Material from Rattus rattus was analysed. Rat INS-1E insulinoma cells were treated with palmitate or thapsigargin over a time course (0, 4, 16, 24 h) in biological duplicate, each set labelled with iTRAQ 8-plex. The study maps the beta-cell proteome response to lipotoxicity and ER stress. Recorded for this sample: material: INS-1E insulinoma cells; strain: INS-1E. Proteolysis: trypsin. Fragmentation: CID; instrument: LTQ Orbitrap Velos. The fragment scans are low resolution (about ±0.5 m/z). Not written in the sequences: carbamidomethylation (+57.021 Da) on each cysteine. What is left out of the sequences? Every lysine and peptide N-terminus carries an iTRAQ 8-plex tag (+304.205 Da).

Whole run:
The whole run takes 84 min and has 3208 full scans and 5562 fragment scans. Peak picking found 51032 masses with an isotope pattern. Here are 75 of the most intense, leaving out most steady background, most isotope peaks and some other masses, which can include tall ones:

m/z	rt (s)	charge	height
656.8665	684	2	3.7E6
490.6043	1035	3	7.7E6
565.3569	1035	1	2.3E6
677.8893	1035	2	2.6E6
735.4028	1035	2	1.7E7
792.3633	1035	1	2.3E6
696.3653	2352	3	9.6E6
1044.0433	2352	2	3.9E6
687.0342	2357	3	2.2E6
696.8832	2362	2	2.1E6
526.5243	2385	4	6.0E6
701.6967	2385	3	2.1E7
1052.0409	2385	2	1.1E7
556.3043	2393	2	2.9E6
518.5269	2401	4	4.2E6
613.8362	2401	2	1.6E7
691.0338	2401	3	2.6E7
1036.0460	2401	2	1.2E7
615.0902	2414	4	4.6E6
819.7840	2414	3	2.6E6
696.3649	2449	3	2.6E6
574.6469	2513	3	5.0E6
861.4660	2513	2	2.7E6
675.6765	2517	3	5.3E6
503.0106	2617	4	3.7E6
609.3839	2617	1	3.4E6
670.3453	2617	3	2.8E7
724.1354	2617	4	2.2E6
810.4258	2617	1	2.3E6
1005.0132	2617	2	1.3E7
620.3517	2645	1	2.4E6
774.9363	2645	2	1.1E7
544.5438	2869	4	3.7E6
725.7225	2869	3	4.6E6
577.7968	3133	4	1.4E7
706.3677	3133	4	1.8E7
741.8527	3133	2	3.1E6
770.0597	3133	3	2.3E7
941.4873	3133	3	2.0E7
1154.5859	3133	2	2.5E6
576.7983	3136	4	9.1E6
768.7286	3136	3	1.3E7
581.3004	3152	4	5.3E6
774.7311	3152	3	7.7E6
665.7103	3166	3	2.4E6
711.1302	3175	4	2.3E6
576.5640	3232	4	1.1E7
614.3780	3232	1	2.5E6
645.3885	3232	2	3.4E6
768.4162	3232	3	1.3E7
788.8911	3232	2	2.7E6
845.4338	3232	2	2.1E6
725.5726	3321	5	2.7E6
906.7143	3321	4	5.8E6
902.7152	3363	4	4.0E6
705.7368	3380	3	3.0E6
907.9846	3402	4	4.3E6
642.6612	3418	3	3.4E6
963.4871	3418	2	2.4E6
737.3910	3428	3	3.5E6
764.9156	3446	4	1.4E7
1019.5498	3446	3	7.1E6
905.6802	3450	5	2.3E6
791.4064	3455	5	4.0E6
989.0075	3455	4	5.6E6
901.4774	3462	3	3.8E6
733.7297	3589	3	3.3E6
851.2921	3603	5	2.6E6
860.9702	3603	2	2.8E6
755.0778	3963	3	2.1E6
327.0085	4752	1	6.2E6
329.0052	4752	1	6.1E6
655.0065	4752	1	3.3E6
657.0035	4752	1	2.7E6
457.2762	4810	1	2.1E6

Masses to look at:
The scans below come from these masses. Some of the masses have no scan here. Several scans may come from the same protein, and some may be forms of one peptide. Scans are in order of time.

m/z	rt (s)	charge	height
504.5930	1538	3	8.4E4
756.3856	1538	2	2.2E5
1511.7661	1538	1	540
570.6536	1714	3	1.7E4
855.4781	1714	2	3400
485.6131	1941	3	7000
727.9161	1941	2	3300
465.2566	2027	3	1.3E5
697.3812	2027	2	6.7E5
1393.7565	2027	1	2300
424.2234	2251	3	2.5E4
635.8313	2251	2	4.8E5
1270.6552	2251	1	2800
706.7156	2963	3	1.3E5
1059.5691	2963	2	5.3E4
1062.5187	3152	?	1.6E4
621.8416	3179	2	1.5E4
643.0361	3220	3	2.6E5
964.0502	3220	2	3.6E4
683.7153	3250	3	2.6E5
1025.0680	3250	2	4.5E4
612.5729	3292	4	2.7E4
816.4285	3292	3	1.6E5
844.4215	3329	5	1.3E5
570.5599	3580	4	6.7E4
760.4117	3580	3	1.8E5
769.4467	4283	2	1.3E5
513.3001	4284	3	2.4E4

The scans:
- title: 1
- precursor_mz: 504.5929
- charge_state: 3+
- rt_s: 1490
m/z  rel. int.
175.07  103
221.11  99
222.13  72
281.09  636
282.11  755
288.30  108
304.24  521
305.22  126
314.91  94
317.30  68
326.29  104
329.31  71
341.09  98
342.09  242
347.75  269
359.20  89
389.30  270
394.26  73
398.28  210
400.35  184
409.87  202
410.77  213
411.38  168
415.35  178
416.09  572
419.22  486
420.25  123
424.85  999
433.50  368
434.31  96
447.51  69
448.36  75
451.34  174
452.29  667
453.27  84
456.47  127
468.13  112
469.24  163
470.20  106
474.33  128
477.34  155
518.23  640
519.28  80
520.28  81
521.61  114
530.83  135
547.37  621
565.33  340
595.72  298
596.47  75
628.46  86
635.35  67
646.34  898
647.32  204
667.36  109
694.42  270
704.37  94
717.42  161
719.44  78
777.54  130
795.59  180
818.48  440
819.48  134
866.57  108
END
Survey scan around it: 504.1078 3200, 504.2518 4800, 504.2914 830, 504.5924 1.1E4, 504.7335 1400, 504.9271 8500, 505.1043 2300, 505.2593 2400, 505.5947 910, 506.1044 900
Sequence: M(ox)IETAQVDER
Estimated confidence: secure, 99%
Protein: Ras-related protein Rab-21 (Rab21, Q6AXT5, Rattus norvegicus)
Annotated peaks: {"175.07": "y1", "304.24": "y2", "359.20": "y6(2+)", "409.87": "y7(2+)", "419.22": "y3", "420.25": "y3 13C", "424.85": "b5-H2O(2+)", "452.29": "b1", "453.27": "b1 13C", "474.33": "y8(2+)", "518.23": "y4", "519.28": "y4 13C", "530.83": "y9(2+)", "547.37": "b7(2+) or b2-H2O", "565.33": "b2", "646.34": "y5", "647.32": "y5 13C", "694.42": "b3", "717.42": "y6", "795.59": "b4", "818.48": "y7", "819.48": "y7 13C", "866.57": "b5"}

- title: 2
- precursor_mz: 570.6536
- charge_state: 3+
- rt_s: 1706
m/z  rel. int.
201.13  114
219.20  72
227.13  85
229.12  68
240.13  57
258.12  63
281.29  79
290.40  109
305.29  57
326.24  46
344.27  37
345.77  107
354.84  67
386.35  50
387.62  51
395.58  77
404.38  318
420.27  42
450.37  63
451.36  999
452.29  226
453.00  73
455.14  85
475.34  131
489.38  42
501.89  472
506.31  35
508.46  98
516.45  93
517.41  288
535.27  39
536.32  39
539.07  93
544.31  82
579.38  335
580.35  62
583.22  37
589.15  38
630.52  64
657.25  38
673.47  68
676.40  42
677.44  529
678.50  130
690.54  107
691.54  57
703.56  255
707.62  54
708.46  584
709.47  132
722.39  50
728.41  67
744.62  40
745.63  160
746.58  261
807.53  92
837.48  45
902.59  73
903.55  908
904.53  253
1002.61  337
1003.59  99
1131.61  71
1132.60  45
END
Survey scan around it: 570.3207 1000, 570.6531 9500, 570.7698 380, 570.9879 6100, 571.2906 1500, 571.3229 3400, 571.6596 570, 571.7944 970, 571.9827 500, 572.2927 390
Sequence: VASDPEVEQK
Estimated confidence: secure, 99%
Protein: Anillin, actin binding protein (Anln, A0A8I6AE50, Rattus norvegicus)
Annotated peaks: {"290.40": "y2(2+)", "354.84": "y3(2+)", "404.38": "b1", "451.36": "y1", "475.34": "b2", "501.89": "b7(2+)", "508.46": "y6-H2O(2+)", "517.41": "y6(2+)", "544.31": "b3-H2O", "579.38": "y2", "580.35": "y2 13C", "630.52": "b9(2+)", "677.44": "b4", "678.50": "b4 13C", "690.54": "y3-H2O", "708.46": "y3", "709.47": "y3 13C", "807.53": "y4", "903.55": "b6", "904.53": "b6 13C", "1002.61": "b7", "1003.59": "b7 13C", "1131.61": "b8", "1132.60": "b8 13C"}

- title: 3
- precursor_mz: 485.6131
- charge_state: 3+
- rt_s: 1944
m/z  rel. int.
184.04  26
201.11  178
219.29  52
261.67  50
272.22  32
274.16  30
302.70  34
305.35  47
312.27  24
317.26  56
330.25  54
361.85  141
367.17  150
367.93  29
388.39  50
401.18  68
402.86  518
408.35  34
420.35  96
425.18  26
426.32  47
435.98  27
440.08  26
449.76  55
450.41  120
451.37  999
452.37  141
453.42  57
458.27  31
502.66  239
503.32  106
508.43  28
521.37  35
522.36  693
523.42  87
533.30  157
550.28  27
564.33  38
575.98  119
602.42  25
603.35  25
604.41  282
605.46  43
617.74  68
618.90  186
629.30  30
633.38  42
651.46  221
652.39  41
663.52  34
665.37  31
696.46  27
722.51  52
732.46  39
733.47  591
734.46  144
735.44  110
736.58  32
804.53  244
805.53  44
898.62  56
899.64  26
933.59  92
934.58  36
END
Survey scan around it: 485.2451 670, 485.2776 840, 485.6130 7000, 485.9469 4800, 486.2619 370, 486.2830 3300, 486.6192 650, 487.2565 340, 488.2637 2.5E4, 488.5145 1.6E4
Sequence: DLAEAEAK
Estimated confidence: secure, 99%
Protein: Poly [ADP-ribose] polymerase (Parp14, F1LZ05, Rattus norvegicus)
Annotated peaks: {"361.85": "y4(2+)", "367.17": "b4(2+)", "402.86": "b5(2+)", "420.35": "b1", "426.32": "y5(2+)", "451.37": "y1", "452.37": "y1 13C", "502.66": "b7(2+)", "522.36": "y2", "523.42": "y2 13C", "533.30": "b2", "604.41": "b3", "605.46": "b3 13C", "651.46": "y3", "652.39": "y3 13C", "722.51": "y4", "733.47": "b4", "734.46": "b4 13C", "804.53": "b5", "805.53": "b5 13C", "933.59": "b6", "934.58": "b6 13C"}

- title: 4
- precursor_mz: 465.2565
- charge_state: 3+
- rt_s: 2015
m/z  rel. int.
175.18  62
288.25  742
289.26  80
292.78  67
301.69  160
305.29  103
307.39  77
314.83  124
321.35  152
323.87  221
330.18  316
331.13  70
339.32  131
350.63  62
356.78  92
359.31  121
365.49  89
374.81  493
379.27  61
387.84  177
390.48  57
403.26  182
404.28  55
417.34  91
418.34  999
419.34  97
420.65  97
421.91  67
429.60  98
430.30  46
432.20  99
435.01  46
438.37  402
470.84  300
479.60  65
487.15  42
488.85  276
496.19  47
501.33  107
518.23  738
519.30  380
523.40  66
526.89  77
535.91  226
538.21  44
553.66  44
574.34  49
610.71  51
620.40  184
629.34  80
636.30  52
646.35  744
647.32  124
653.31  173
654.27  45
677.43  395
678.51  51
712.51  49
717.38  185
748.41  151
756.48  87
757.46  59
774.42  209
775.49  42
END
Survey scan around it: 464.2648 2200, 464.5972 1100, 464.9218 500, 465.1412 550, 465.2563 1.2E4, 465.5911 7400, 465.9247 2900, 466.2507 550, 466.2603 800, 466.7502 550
Sequence: ITTGAQDDLR
Estimated confidence: secure, 99%
Protein: AFG3 like matrix AAA peptidase subunit 2 (Afg3l2, F1LN92, Rattus norvegicus)
Annotated peaks: {"175.18": "y1", "288.25": "y2", "314.83": "y5-H2O(2+)", "323.87": "y5(2+)", "359.31": "y6(2+)", "374.81": "b5(2+)", "387.84": "y7(2+)", "403.26": "y3", "404.28": "y3 13C", "418.34": "b1", "419.34": "b1 13C", "438.37": "y8(2+)", "488.85": "y9(2+)", "501.33": "b2-H2O or y4-NH3", "518.23": "y4", "620.40": "b3", "629.34": "y5-NH3", "646.35": "y5", "647.32": "y5 13C", "677.43": "b4", "678.51": "b4 13C", "717.38": "y6", "748.41": "b5", "774.42": "y7", "775.49": "y7 13C"}

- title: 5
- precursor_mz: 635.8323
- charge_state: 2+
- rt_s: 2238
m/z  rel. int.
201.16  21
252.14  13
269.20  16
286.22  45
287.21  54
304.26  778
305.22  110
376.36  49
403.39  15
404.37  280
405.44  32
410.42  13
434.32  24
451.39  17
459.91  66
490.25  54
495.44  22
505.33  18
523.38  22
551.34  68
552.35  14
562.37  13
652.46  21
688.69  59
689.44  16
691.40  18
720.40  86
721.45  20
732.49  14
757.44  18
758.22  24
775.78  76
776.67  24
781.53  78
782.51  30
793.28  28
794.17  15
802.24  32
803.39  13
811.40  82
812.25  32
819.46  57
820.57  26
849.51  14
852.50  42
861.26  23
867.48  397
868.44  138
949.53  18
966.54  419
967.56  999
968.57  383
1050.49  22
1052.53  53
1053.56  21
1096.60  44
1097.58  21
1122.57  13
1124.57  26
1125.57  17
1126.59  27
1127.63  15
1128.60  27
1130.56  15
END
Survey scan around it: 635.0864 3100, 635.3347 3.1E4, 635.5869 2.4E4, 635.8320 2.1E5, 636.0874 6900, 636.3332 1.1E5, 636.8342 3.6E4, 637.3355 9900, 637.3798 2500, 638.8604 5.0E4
Sequence: VFTEADER
Estimated confidence: secure, 99%
Protein: Phospholipase A-2-activating protein (Plaa, P54319, Rattus norvegicus)
Annotated peaks: {"286.22": "y2-H2O", "287.21": "y2-NH3", "304.26": "y2", "376.36": "a1", "404.37": "b1", "405.44": "b1 13C", "434.32": "y7(2+)", "490.25": "y4", "523.38": "a2", "551.34": "b2", "552.35": "b2 13C", "652.46": "b3", "720.40": "y6", "721.45": "y6 13C", "781.53": "b4", "782.51": "b4 13C", "852.50": "b5", "867.48": "y7", "868.44": "y7 13C", "949.53": "b6-H2O", "967.56": "b6", "968.57": "b6 13C", "1096.60": "b7", "1097.58": "b7 13C"}

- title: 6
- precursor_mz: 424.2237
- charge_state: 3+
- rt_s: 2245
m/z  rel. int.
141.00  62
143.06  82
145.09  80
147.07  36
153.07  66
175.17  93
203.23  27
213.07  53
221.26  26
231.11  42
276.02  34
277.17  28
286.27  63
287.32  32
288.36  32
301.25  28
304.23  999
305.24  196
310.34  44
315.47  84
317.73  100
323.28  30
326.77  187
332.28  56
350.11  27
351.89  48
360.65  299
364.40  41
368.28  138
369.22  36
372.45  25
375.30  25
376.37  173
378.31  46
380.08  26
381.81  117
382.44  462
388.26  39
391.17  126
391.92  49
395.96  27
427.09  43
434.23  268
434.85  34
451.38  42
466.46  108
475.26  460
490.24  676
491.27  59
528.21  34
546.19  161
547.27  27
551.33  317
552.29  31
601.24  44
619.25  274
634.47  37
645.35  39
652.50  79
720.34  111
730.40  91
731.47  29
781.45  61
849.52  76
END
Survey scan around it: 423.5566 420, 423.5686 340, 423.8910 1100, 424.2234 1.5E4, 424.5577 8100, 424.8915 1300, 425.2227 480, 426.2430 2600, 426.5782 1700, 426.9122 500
The same neutral mass as scan 5, at another charge and at about the same time. Shared peaks include that scan's b2, b3, b4, y2, y4, y6 and y7(2+).
Sequence: VFTEADER
Estimated confidence: secure, 99%
Protein: Phospholipase A-2-activating protein (Plaa, P54319, Rattus norvegicus)
Annotated peaks: {"175.17": "y1", "304.23": "y2", "310.34": "y5(2+)", "326.77": "b3(2+)", "360.65": "y6(2+)", "376.37": "a1", "382.44": "b4-H2O(2+)", "391.17": "b4(2+)", "434.23": "y7(2+)", "475.26": "b6-H2O(2+)", "490.24": "y4", "491.27": "y4 13C", "551.33": "b2", "552.29": "b2 13C", "619.25": "y5", "652.50": "b3", "720.34": "y6", "781.45": "b4"}

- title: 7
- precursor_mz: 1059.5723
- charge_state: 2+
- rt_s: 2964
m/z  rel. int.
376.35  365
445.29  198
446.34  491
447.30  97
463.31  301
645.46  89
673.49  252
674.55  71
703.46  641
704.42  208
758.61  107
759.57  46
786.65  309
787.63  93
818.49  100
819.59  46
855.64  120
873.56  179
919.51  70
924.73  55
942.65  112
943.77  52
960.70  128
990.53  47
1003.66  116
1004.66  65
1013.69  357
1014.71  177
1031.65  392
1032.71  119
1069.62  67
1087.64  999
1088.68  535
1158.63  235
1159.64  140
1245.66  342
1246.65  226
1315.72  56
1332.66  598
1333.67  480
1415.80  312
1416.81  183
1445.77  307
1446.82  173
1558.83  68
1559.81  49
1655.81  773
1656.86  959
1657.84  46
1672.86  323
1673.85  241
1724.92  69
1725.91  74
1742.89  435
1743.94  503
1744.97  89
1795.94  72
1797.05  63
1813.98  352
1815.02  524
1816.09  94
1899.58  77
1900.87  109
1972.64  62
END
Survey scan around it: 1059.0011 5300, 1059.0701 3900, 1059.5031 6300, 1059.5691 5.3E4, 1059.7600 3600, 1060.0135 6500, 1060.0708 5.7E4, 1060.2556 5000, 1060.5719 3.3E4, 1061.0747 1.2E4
Sequence: ASPLLSSAPATDAADSIAR
Estimated confidence: secure, 99%
Protein: Leucine rich repeats and calponin homology domain containing 3 (Lrch3, D3ZWD1, Rattus norvegicus)
Annotated peaks: {"376.35": "b1", "445.29": "b2-H2O", "446.34": "y4", "447.30": "y4 13C", "463.31": "b2", "645.46": "a4", "673.49": "b4", "674.55": "b4 13C", "703.46": "y7", "704.42": "y7 13C", "758.61": "a5", "786.65": "b5", "787.63": "b5 13C", "818.49": "y8", "819.59": "y8 13C", "855.64": "b6-H2O", "873.56": "b6", "919.51": "y9", "942.65": "b7-H2O", "943.77": "b7-H2O 13C", "960.70": "b7", "990.53": "y10", "1003.66": "a8", "1013.69": "b8-H2O", "1014.71": "b8-H2O 13C", "1031.65": "b8", "1032.71": "b8 13C", "1069.62": "y11-H2O", "1087.64": "y11", "1088.68": "y11 13C", "1158.63": "y12", "1159.64": "y12 13C", "1245.66": "y13", "1246.65": "y13 13C", "1315.72": "y14-NH3", "1332.66": "y14", "1333.67": "y14 13C", "1415.80": "b12", "1416.81": "b12 13C", "1445.77": "y15", "1446.82": "y15 13C", "1558.83": "y16", "1559.81": "y16 13C", "1655.81": "y17", "1656.86": "y17 13C", "1672.86": "b15", "1673.85": "b15 13C", "1724.92": "y18-H2O", "1742.89": "y18", "1743.94": "y18 13C"}

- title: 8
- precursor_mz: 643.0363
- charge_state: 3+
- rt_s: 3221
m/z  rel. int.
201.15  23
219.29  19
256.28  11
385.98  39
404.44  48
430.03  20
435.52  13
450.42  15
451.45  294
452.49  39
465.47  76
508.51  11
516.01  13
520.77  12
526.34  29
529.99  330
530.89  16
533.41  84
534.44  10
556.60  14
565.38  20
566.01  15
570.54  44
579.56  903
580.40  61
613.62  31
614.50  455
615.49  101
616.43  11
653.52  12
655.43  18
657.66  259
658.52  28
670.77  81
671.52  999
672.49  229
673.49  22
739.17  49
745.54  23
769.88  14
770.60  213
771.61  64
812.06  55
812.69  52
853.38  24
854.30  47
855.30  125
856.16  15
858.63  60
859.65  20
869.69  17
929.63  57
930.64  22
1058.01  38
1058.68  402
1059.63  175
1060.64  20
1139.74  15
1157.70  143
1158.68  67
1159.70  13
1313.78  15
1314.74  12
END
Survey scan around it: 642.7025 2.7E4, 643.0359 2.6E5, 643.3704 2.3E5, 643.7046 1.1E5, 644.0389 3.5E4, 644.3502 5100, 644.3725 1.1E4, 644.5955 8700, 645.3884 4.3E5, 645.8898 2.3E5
Sequence: VEPDLAEVVGYK
Estimated confidence: secure, 99%
Protein: Acyl-coenzyme A diphosphatase NUDT19 (Nudt19, Q6AYD9, Rattus norvegicus)
Annotated peaks: {"385.98": "y4(2+)", "404.44": "b1", "451.45": "y1", "452.49": "y1 13C", "465.47": "b6(2+)", "529.99": "b7(2+)", "533.41": "b2", "534.44": "b2 13C", "570.54": "b8-H2O(2+)", "579.56": "b8(2+)", "614.50": "y2", "615.49": "y2 13C", "657.66": "b10(2+)", "671.52": "y3", "672.49": "y3 13C", "739.17": "b11(2+)", "745.54": "b4", "770.60": "y4", "771.61": "y4 13C", "858.63": "b5", "859.65": "b5 13C", "869.69": "y5", "929.63": "b6", "930.64": "b6 13C", "1058.68": "b7", "1059.63": "b7 13C", "1157.70": "b8", "1158.68": "b8 13C"}

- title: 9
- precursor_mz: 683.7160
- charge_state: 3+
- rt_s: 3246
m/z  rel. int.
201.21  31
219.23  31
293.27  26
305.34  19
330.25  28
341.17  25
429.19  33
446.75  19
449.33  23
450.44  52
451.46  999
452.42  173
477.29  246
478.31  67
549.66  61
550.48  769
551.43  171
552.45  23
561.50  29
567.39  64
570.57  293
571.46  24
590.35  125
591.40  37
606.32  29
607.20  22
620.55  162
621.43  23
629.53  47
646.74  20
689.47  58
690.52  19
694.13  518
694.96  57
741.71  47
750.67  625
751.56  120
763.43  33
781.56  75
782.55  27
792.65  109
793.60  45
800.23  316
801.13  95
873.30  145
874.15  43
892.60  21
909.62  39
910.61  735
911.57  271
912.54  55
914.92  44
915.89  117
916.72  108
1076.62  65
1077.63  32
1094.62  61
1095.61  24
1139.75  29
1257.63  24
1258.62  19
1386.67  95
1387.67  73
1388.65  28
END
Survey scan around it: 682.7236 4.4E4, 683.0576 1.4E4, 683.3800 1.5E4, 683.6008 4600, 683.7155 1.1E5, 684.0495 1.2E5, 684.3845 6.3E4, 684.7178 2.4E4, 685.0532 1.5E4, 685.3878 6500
Sequence: FDLTEPSYELVK
Estimated confidence: secure, 99%
Protein: Teneurin transmembrane protein 3 (Tenm3, A0ABK0M886, Rattus norvegicus)
Annotated peaks: {"451.46": "y1", "550.48": "y2", "551.43": "y2 13C", "561.50": "y7-H2O(2+)", "567.39": "b2", "570.57": "y7(2+)", "620.55": "b8-H2O(2+)", "629.53": "b8(2+)", "694.13": "b9(2+)", "750.67": "b10(2+)", "781.56": "b4", "782.55": "b4 13C", "792.65": "y4", "793.60": "y4 13C", "800.23": "b11(2+)", "892.60": "b5-H2O", "910.61": "b5", "911.57": "b5 13C", "1076.62": "b7-H2O", "1077.63": "b7-H2O 13C", "1094.62": "b7", "1095.61": "b7 13C", "1139.75": "y7", "1257.63": "b8", "1258.62": "b8 13C", "1386.67": "b9", "1387.67": "b9 13C"}

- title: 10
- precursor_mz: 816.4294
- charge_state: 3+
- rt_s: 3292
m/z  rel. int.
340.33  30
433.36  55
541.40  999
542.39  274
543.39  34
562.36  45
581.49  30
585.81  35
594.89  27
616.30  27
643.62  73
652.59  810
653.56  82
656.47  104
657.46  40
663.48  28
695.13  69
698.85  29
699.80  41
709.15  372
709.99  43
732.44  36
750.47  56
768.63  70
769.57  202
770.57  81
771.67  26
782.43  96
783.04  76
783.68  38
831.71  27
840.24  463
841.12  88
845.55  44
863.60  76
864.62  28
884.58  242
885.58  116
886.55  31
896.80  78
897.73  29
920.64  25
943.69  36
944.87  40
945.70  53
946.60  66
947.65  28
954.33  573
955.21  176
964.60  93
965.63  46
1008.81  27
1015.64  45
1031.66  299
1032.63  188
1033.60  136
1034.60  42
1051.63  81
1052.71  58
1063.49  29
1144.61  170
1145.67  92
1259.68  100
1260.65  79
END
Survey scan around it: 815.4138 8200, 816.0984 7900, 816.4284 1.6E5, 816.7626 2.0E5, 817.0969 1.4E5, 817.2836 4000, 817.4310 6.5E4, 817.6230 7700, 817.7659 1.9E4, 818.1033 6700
Sequence: QETSLTSHDLFDIDPVVAR
Estimated confidence: secure, 99%
Protein: E3 ubiquitin-protein ligase TRIP12 (Trip12, F1LP64, Rattus norvegicus)
Annotated peaks: {"433.36": "b1", "541.40": "y5", "542.39": "y5 13C", "562.36": "b2", "594.89": "b8(2+)", "652.59": "b9(2+)", "656.47": "y6", "657.46": "y6 13C", "663.48": "b3", "698.85": "y12(2+)", "709.15": "b10(2+)", "732.44": "b4-H2O", "750.47": "b4", "769.57": "y7", "770.57": "y7 13C", "782.43": "b11(2+)", "840.24": "b12(2+)", "845.55": "b5-H2O", "863.60": "b5", "864.62": "b5 13C", "884.58": "y8", "885.58": "y8 13C", "943.69": "y17(2+)", "946.60": "b6-H2O", "954.33": "b14(2+)", "964.60": "b6", "965.63": "b6 13C", "1031.66": "y9", "1032.63": "y9 13C", "1051.63": "b7", "1052.71": "b7 13C", "1144.61": "y10", "1145.67": "y10 13C", "1259.68": "y11", "1260.65": "y11 13C"}

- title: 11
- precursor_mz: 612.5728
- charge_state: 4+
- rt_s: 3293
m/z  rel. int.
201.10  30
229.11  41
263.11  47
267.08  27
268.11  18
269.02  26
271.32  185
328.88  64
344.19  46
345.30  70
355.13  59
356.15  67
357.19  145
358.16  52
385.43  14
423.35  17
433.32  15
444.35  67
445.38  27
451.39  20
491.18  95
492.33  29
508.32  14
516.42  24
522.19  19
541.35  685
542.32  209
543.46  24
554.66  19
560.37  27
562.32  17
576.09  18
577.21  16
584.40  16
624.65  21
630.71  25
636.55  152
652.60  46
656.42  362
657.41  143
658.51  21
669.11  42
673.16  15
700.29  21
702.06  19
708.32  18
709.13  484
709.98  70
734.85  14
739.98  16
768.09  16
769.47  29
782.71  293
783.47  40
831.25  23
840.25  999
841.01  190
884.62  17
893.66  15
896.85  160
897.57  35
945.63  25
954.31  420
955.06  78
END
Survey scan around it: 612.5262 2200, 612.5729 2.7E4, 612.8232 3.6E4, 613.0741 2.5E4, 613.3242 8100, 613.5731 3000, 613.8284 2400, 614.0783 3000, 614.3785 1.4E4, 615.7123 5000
Same neutral mass as scan 10, in a different charge state and at about the same time. Recurring here: scan 10's b9(2+), b10(2+), b11(2+), b12(2+), b14(2+), y5, y6 and y7.
Sequence: QETSLTSHDLFDIDPVVAR
Estimated confidence: secure, 99%
Protein: E3 ubiquitin-protein ligase TRIP12 (Trip12, F1LP64, Rattus norvegicus)
Annotated peaks: {"271.32": "y5(2+)", "328.88": "y6(2+)", "345.30": "y3", "444.35": "y4", "445.38": "y4 13C", "516.42": "y9(2+)", "541.35": "y5", "542.32": "y5 13C", "652.60": "b9(2+)", "656.42": "y6", "657.41": "y6 13C", "709.13": "b10(2+)", "769.47": "y7", "782.71": "b11(2+)", "840.25": "b12(2+)", "896.85": "b13(2+)", "954.31": "b14(2+)"}

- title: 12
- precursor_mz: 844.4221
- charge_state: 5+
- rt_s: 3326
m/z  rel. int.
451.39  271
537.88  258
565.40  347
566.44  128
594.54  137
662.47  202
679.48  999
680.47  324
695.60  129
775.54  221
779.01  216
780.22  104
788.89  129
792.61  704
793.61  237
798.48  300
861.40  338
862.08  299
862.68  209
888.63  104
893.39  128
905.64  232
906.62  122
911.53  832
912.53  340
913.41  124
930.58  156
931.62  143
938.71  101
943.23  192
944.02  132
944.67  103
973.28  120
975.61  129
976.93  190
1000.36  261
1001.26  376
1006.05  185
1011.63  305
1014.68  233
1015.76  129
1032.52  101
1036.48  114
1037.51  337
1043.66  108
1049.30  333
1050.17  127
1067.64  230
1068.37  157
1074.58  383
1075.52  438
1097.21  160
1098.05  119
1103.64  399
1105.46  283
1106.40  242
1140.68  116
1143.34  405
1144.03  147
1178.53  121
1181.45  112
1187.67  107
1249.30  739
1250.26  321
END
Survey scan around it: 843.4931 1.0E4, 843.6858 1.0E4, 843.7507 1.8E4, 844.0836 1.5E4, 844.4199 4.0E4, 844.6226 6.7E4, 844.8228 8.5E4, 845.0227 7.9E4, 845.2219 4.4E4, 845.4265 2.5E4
Sequence: SM(ox)DSGIYLDSSYKMDYPEM(diox)GLCIIINNK
Estimated confidence: outside chance, 20%
Other contenders: SM(ox)DSGIYLDSSYKM(diox)DYPEMGLCIIINNK [outside chance, 15%]
Protein: Caspase-3 (Casp3, P55213, Rattus norvegicus), if the peptide is right
Annotated peaks (top candidate): {"451.39": "y1", "565.40": "y2", "566.44": "y2 13C", "662.47": "y3-NH3", "679.48": "y3", "680.47": "y3 13C", "775.54": "y4-NH3", "792.61": "y4", "793.61": "y4 13C", "798.48": "b5", "888.63": "y5-NH3", "905.64": "y5", "906.62": "y5 13C", "911.53": "b6", "912.53": "b6 13C", "1011.63": "y20(3+)", "1049.30": "y21(3+)", "1074.58": "b7", "1103.64": "y22(3+)", "1187.67": "b8"}

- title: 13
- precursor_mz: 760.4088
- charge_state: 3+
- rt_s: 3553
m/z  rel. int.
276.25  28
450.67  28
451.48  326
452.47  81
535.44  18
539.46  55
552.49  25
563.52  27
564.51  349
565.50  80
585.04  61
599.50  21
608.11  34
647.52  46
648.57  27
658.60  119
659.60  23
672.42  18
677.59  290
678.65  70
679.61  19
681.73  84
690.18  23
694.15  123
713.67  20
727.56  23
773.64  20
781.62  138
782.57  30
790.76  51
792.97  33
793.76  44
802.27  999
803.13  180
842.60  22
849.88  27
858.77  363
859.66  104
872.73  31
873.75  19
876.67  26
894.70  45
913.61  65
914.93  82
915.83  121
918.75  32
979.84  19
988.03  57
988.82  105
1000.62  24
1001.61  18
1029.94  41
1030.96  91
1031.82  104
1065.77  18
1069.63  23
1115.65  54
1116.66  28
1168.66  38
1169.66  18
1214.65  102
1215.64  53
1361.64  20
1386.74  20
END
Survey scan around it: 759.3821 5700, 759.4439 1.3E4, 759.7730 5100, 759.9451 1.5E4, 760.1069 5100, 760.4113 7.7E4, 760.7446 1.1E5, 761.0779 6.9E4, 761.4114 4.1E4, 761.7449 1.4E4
Sequence: FM(ox)QDASDVM(ox)QLLLK
Estimated confidence: secure, 99%
Protein: Importin 5 (Ipo5, A0ABK0LAL4, Rattus norvegicus)
Annotated peaks: {"451.48": "y1", "564.51": "y2", "565.50": "y2 13C", "599.50": "b2", "608.11": "b8(2+)", "677.59": "y3", "678.65": "y3 13C", "681.73": "b9(2+)", "727.56": "b3", "773.64": "y4-NH3", "790.76": "y4", "792.97": "b11-H2O(2+)", "802.27": "b11(2+)", "842.60": "b4", "858.77": "b12(2+)", "913.61": "b5", "914.93": "y13(2+) or b13(2+)", "918.75": "y5", "1000.62": "b6", "1001.61": "b6 13C", "1065.77": "y6", "1115.65": "b7", "1116.66": "b7 13C", "1214.65": "b8", "1215.64": "b8 13C", "1361.64": "b9"}

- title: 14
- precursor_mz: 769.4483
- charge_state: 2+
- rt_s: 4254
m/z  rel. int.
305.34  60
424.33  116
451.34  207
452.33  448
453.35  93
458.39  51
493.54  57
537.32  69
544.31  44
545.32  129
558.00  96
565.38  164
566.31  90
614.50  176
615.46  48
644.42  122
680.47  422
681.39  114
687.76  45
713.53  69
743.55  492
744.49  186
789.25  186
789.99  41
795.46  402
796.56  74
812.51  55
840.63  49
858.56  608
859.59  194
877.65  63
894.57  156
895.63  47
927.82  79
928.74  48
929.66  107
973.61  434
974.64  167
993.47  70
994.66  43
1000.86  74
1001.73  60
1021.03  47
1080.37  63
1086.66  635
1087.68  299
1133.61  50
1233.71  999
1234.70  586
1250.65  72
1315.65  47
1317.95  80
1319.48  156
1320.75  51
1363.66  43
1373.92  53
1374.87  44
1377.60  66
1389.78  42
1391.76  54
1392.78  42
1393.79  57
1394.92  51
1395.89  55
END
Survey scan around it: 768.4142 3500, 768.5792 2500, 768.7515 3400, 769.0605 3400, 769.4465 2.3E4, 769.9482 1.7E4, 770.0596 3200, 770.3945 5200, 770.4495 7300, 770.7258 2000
Sequence: FIDDVVSAVLR
Estimated confidence: secure, 99%
Protein: Pcyox1l protein (Pcyox1l, B5DEI0, Rattus norvegicus)
Annotated peaks: {"424.33": "a1", "452.33": "b1", "453.35": "b1 13C", "458.39": "y4", "537.32": "a2", "545.32": "y5", "565.38": "b2", "644.42": "y6", "680.47": "b3", "681.39": "b3 13C", "743.55": "y7", "744.49": "y7 13C", "795.46": "b4", "796.56": "b4 13C", "840.63": "y8-H2O", "858.56": "y8", "859.59": "y8 13C", "894.57": "b5", "895.63": "b5 13C", "973.61": "y9", "974.64": "y9 13C", "993.47": "b6", "994.66": "b6 13C", "1086.66": "y10", "1087.68": "y10 13C", "1133.61": "b8-H2O", "1250.65": "b9"}

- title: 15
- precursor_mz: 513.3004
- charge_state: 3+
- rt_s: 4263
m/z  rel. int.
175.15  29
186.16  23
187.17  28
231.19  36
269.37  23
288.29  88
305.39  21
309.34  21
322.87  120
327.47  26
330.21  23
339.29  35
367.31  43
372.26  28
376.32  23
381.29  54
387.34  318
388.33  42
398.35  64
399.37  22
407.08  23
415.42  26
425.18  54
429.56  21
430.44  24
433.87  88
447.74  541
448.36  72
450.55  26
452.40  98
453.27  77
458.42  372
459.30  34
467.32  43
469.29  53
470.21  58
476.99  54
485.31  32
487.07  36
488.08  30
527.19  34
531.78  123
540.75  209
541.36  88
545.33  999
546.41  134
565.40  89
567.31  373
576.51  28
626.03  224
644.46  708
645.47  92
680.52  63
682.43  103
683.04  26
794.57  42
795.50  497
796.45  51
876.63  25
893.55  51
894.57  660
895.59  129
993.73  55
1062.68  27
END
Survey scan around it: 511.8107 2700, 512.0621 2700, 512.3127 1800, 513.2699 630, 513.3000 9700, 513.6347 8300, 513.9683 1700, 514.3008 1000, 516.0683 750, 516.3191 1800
The same neutral mass as scan 14, in a different charge state and at about the same time. Recurring here: scan 14's b2, b3, b4, b5, b6, y4, y5 and y6.
Sequence: FIDDVVSAVLR
Estimated confidence: secure, 99%
Protein: Pcyox1l protein (Pcyox1l, B5DEI0, Rattus norvegicus)
Annotated peaks: {"175.15": "y1", "288.29": "y2", "322.87": "y6(2+)", "372.26": "y7(2+)", "387.34": "y3", "388.33": "y3 13C", "447.74": "b5(2+)", "452.40": "b1", "458.42": "y4", "459.30": "y4 13C", "531.78": "b7-H2O(2+)", "540.75": "b7(2+)", "545.33": "y5", "546.41": "y5 13C", "565.40": "b2", "567.31": "b8-H2O(2+)", "576.51": "b8(2+)", "626.03": "b9(2+)", "644.46": "y6", "645.47": "y6 13C", "680.52": "b3", "682.43": "b10(2+)", "795.50": "b4", "796.45": "b4 13C", "894.57": "b5", "895.59": "b5 13C", "993.73": "b6", "1062.68": "b7-H2O"}

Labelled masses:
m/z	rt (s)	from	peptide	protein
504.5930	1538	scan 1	M(ox)IETAQVDER	Rab21
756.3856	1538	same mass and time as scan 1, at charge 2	M(ox)IETAQVDER	Rab21
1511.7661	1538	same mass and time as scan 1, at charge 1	M(ox)IETAQVDER	Rab21
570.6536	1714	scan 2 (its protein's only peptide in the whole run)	VASDPEVEQK	Anln (rests on one peptide)
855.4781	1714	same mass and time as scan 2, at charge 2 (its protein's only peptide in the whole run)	VASDPEVEQK	Anln (rests on one peptide)
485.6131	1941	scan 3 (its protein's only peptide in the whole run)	DLAEAEAK	Parp14 (rests on one peptide)
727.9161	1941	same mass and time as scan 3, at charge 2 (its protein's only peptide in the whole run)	DLAEAEAK	Parp14 (rests on one peptide)
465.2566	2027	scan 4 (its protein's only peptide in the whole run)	ITTGAQDDLR	Afg3l2 (rests on one peptide)
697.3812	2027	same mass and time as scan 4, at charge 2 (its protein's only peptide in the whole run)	ITTGAQDDLR	Afg3l2 (rests on one peptide)
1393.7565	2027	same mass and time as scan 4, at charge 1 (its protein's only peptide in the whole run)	ITTGAQDDLR	Afg3l2 (rests on one peptide)
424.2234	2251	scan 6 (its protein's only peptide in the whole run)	VFTEADER	Plaa (rests on one peptide)
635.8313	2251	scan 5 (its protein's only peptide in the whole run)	VFTEADER	Plaa (rests on one peptide)
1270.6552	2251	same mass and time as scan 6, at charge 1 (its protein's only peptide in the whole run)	VFTEADER	Plaa (rests on one peptide)
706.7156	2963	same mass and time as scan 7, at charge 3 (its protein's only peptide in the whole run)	ASPLLSSAPATDAADSIAR	Lrch3 (rests on one peptide)
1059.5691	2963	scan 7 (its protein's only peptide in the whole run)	ASPLLSSAPATDAADSIAR	Lrch3 (rests on one peptide)
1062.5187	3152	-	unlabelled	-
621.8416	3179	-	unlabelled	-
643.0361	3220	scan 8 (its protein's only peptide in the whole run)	VEPDLAEVVGYK	Nudt19 (rests on one peptide)
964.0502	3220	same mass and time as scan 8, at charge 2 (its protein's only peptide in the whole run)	VEPDLAEVVGYK	Nudt19 (rests on one peptide)
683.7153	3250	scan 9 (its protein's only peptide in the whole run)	FDLTEPSYELVK	Tenm3 (rests on one peptide)
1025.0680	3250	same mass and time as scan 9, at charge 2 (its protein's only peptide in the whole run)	FDLTEPSYELVK	Tenm3 (rests on one peptide)
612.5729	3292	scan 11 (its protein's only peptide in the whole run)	QETSLTSHDLFDIDPVVAR	Trip12 (rests on one peptide)
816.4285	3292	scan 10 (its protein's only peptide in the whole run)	QETSLTSHDLFDIDPVVAR	Trip12 (rests on one peptide)
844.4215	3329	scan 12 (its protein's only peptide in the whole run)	SM(ox)DSGIYLDSSYKMDYPEM(diox)GLCIIINNK (only a guess)	Casp3, if the peptide is right (rests on one peptide)
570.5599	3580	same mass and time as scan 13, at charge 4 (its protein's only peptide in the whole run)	FM(ox)QDASDVM(ox)QLLLK	Ipo5 (rests on one peptide)
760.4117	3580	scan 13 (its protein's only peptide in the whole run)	FM(ox)QDASDVM(ox)QLLLK	Ipo5 (rests on one peptide)
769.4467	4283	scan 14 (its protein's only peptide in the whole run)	FIDDVVSAVLR	Pcyox1l (rests on one peptide)
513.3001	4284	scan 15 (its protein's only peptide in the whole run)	FIDDVVSAVLR	Pcyox1l (rests on one peptide)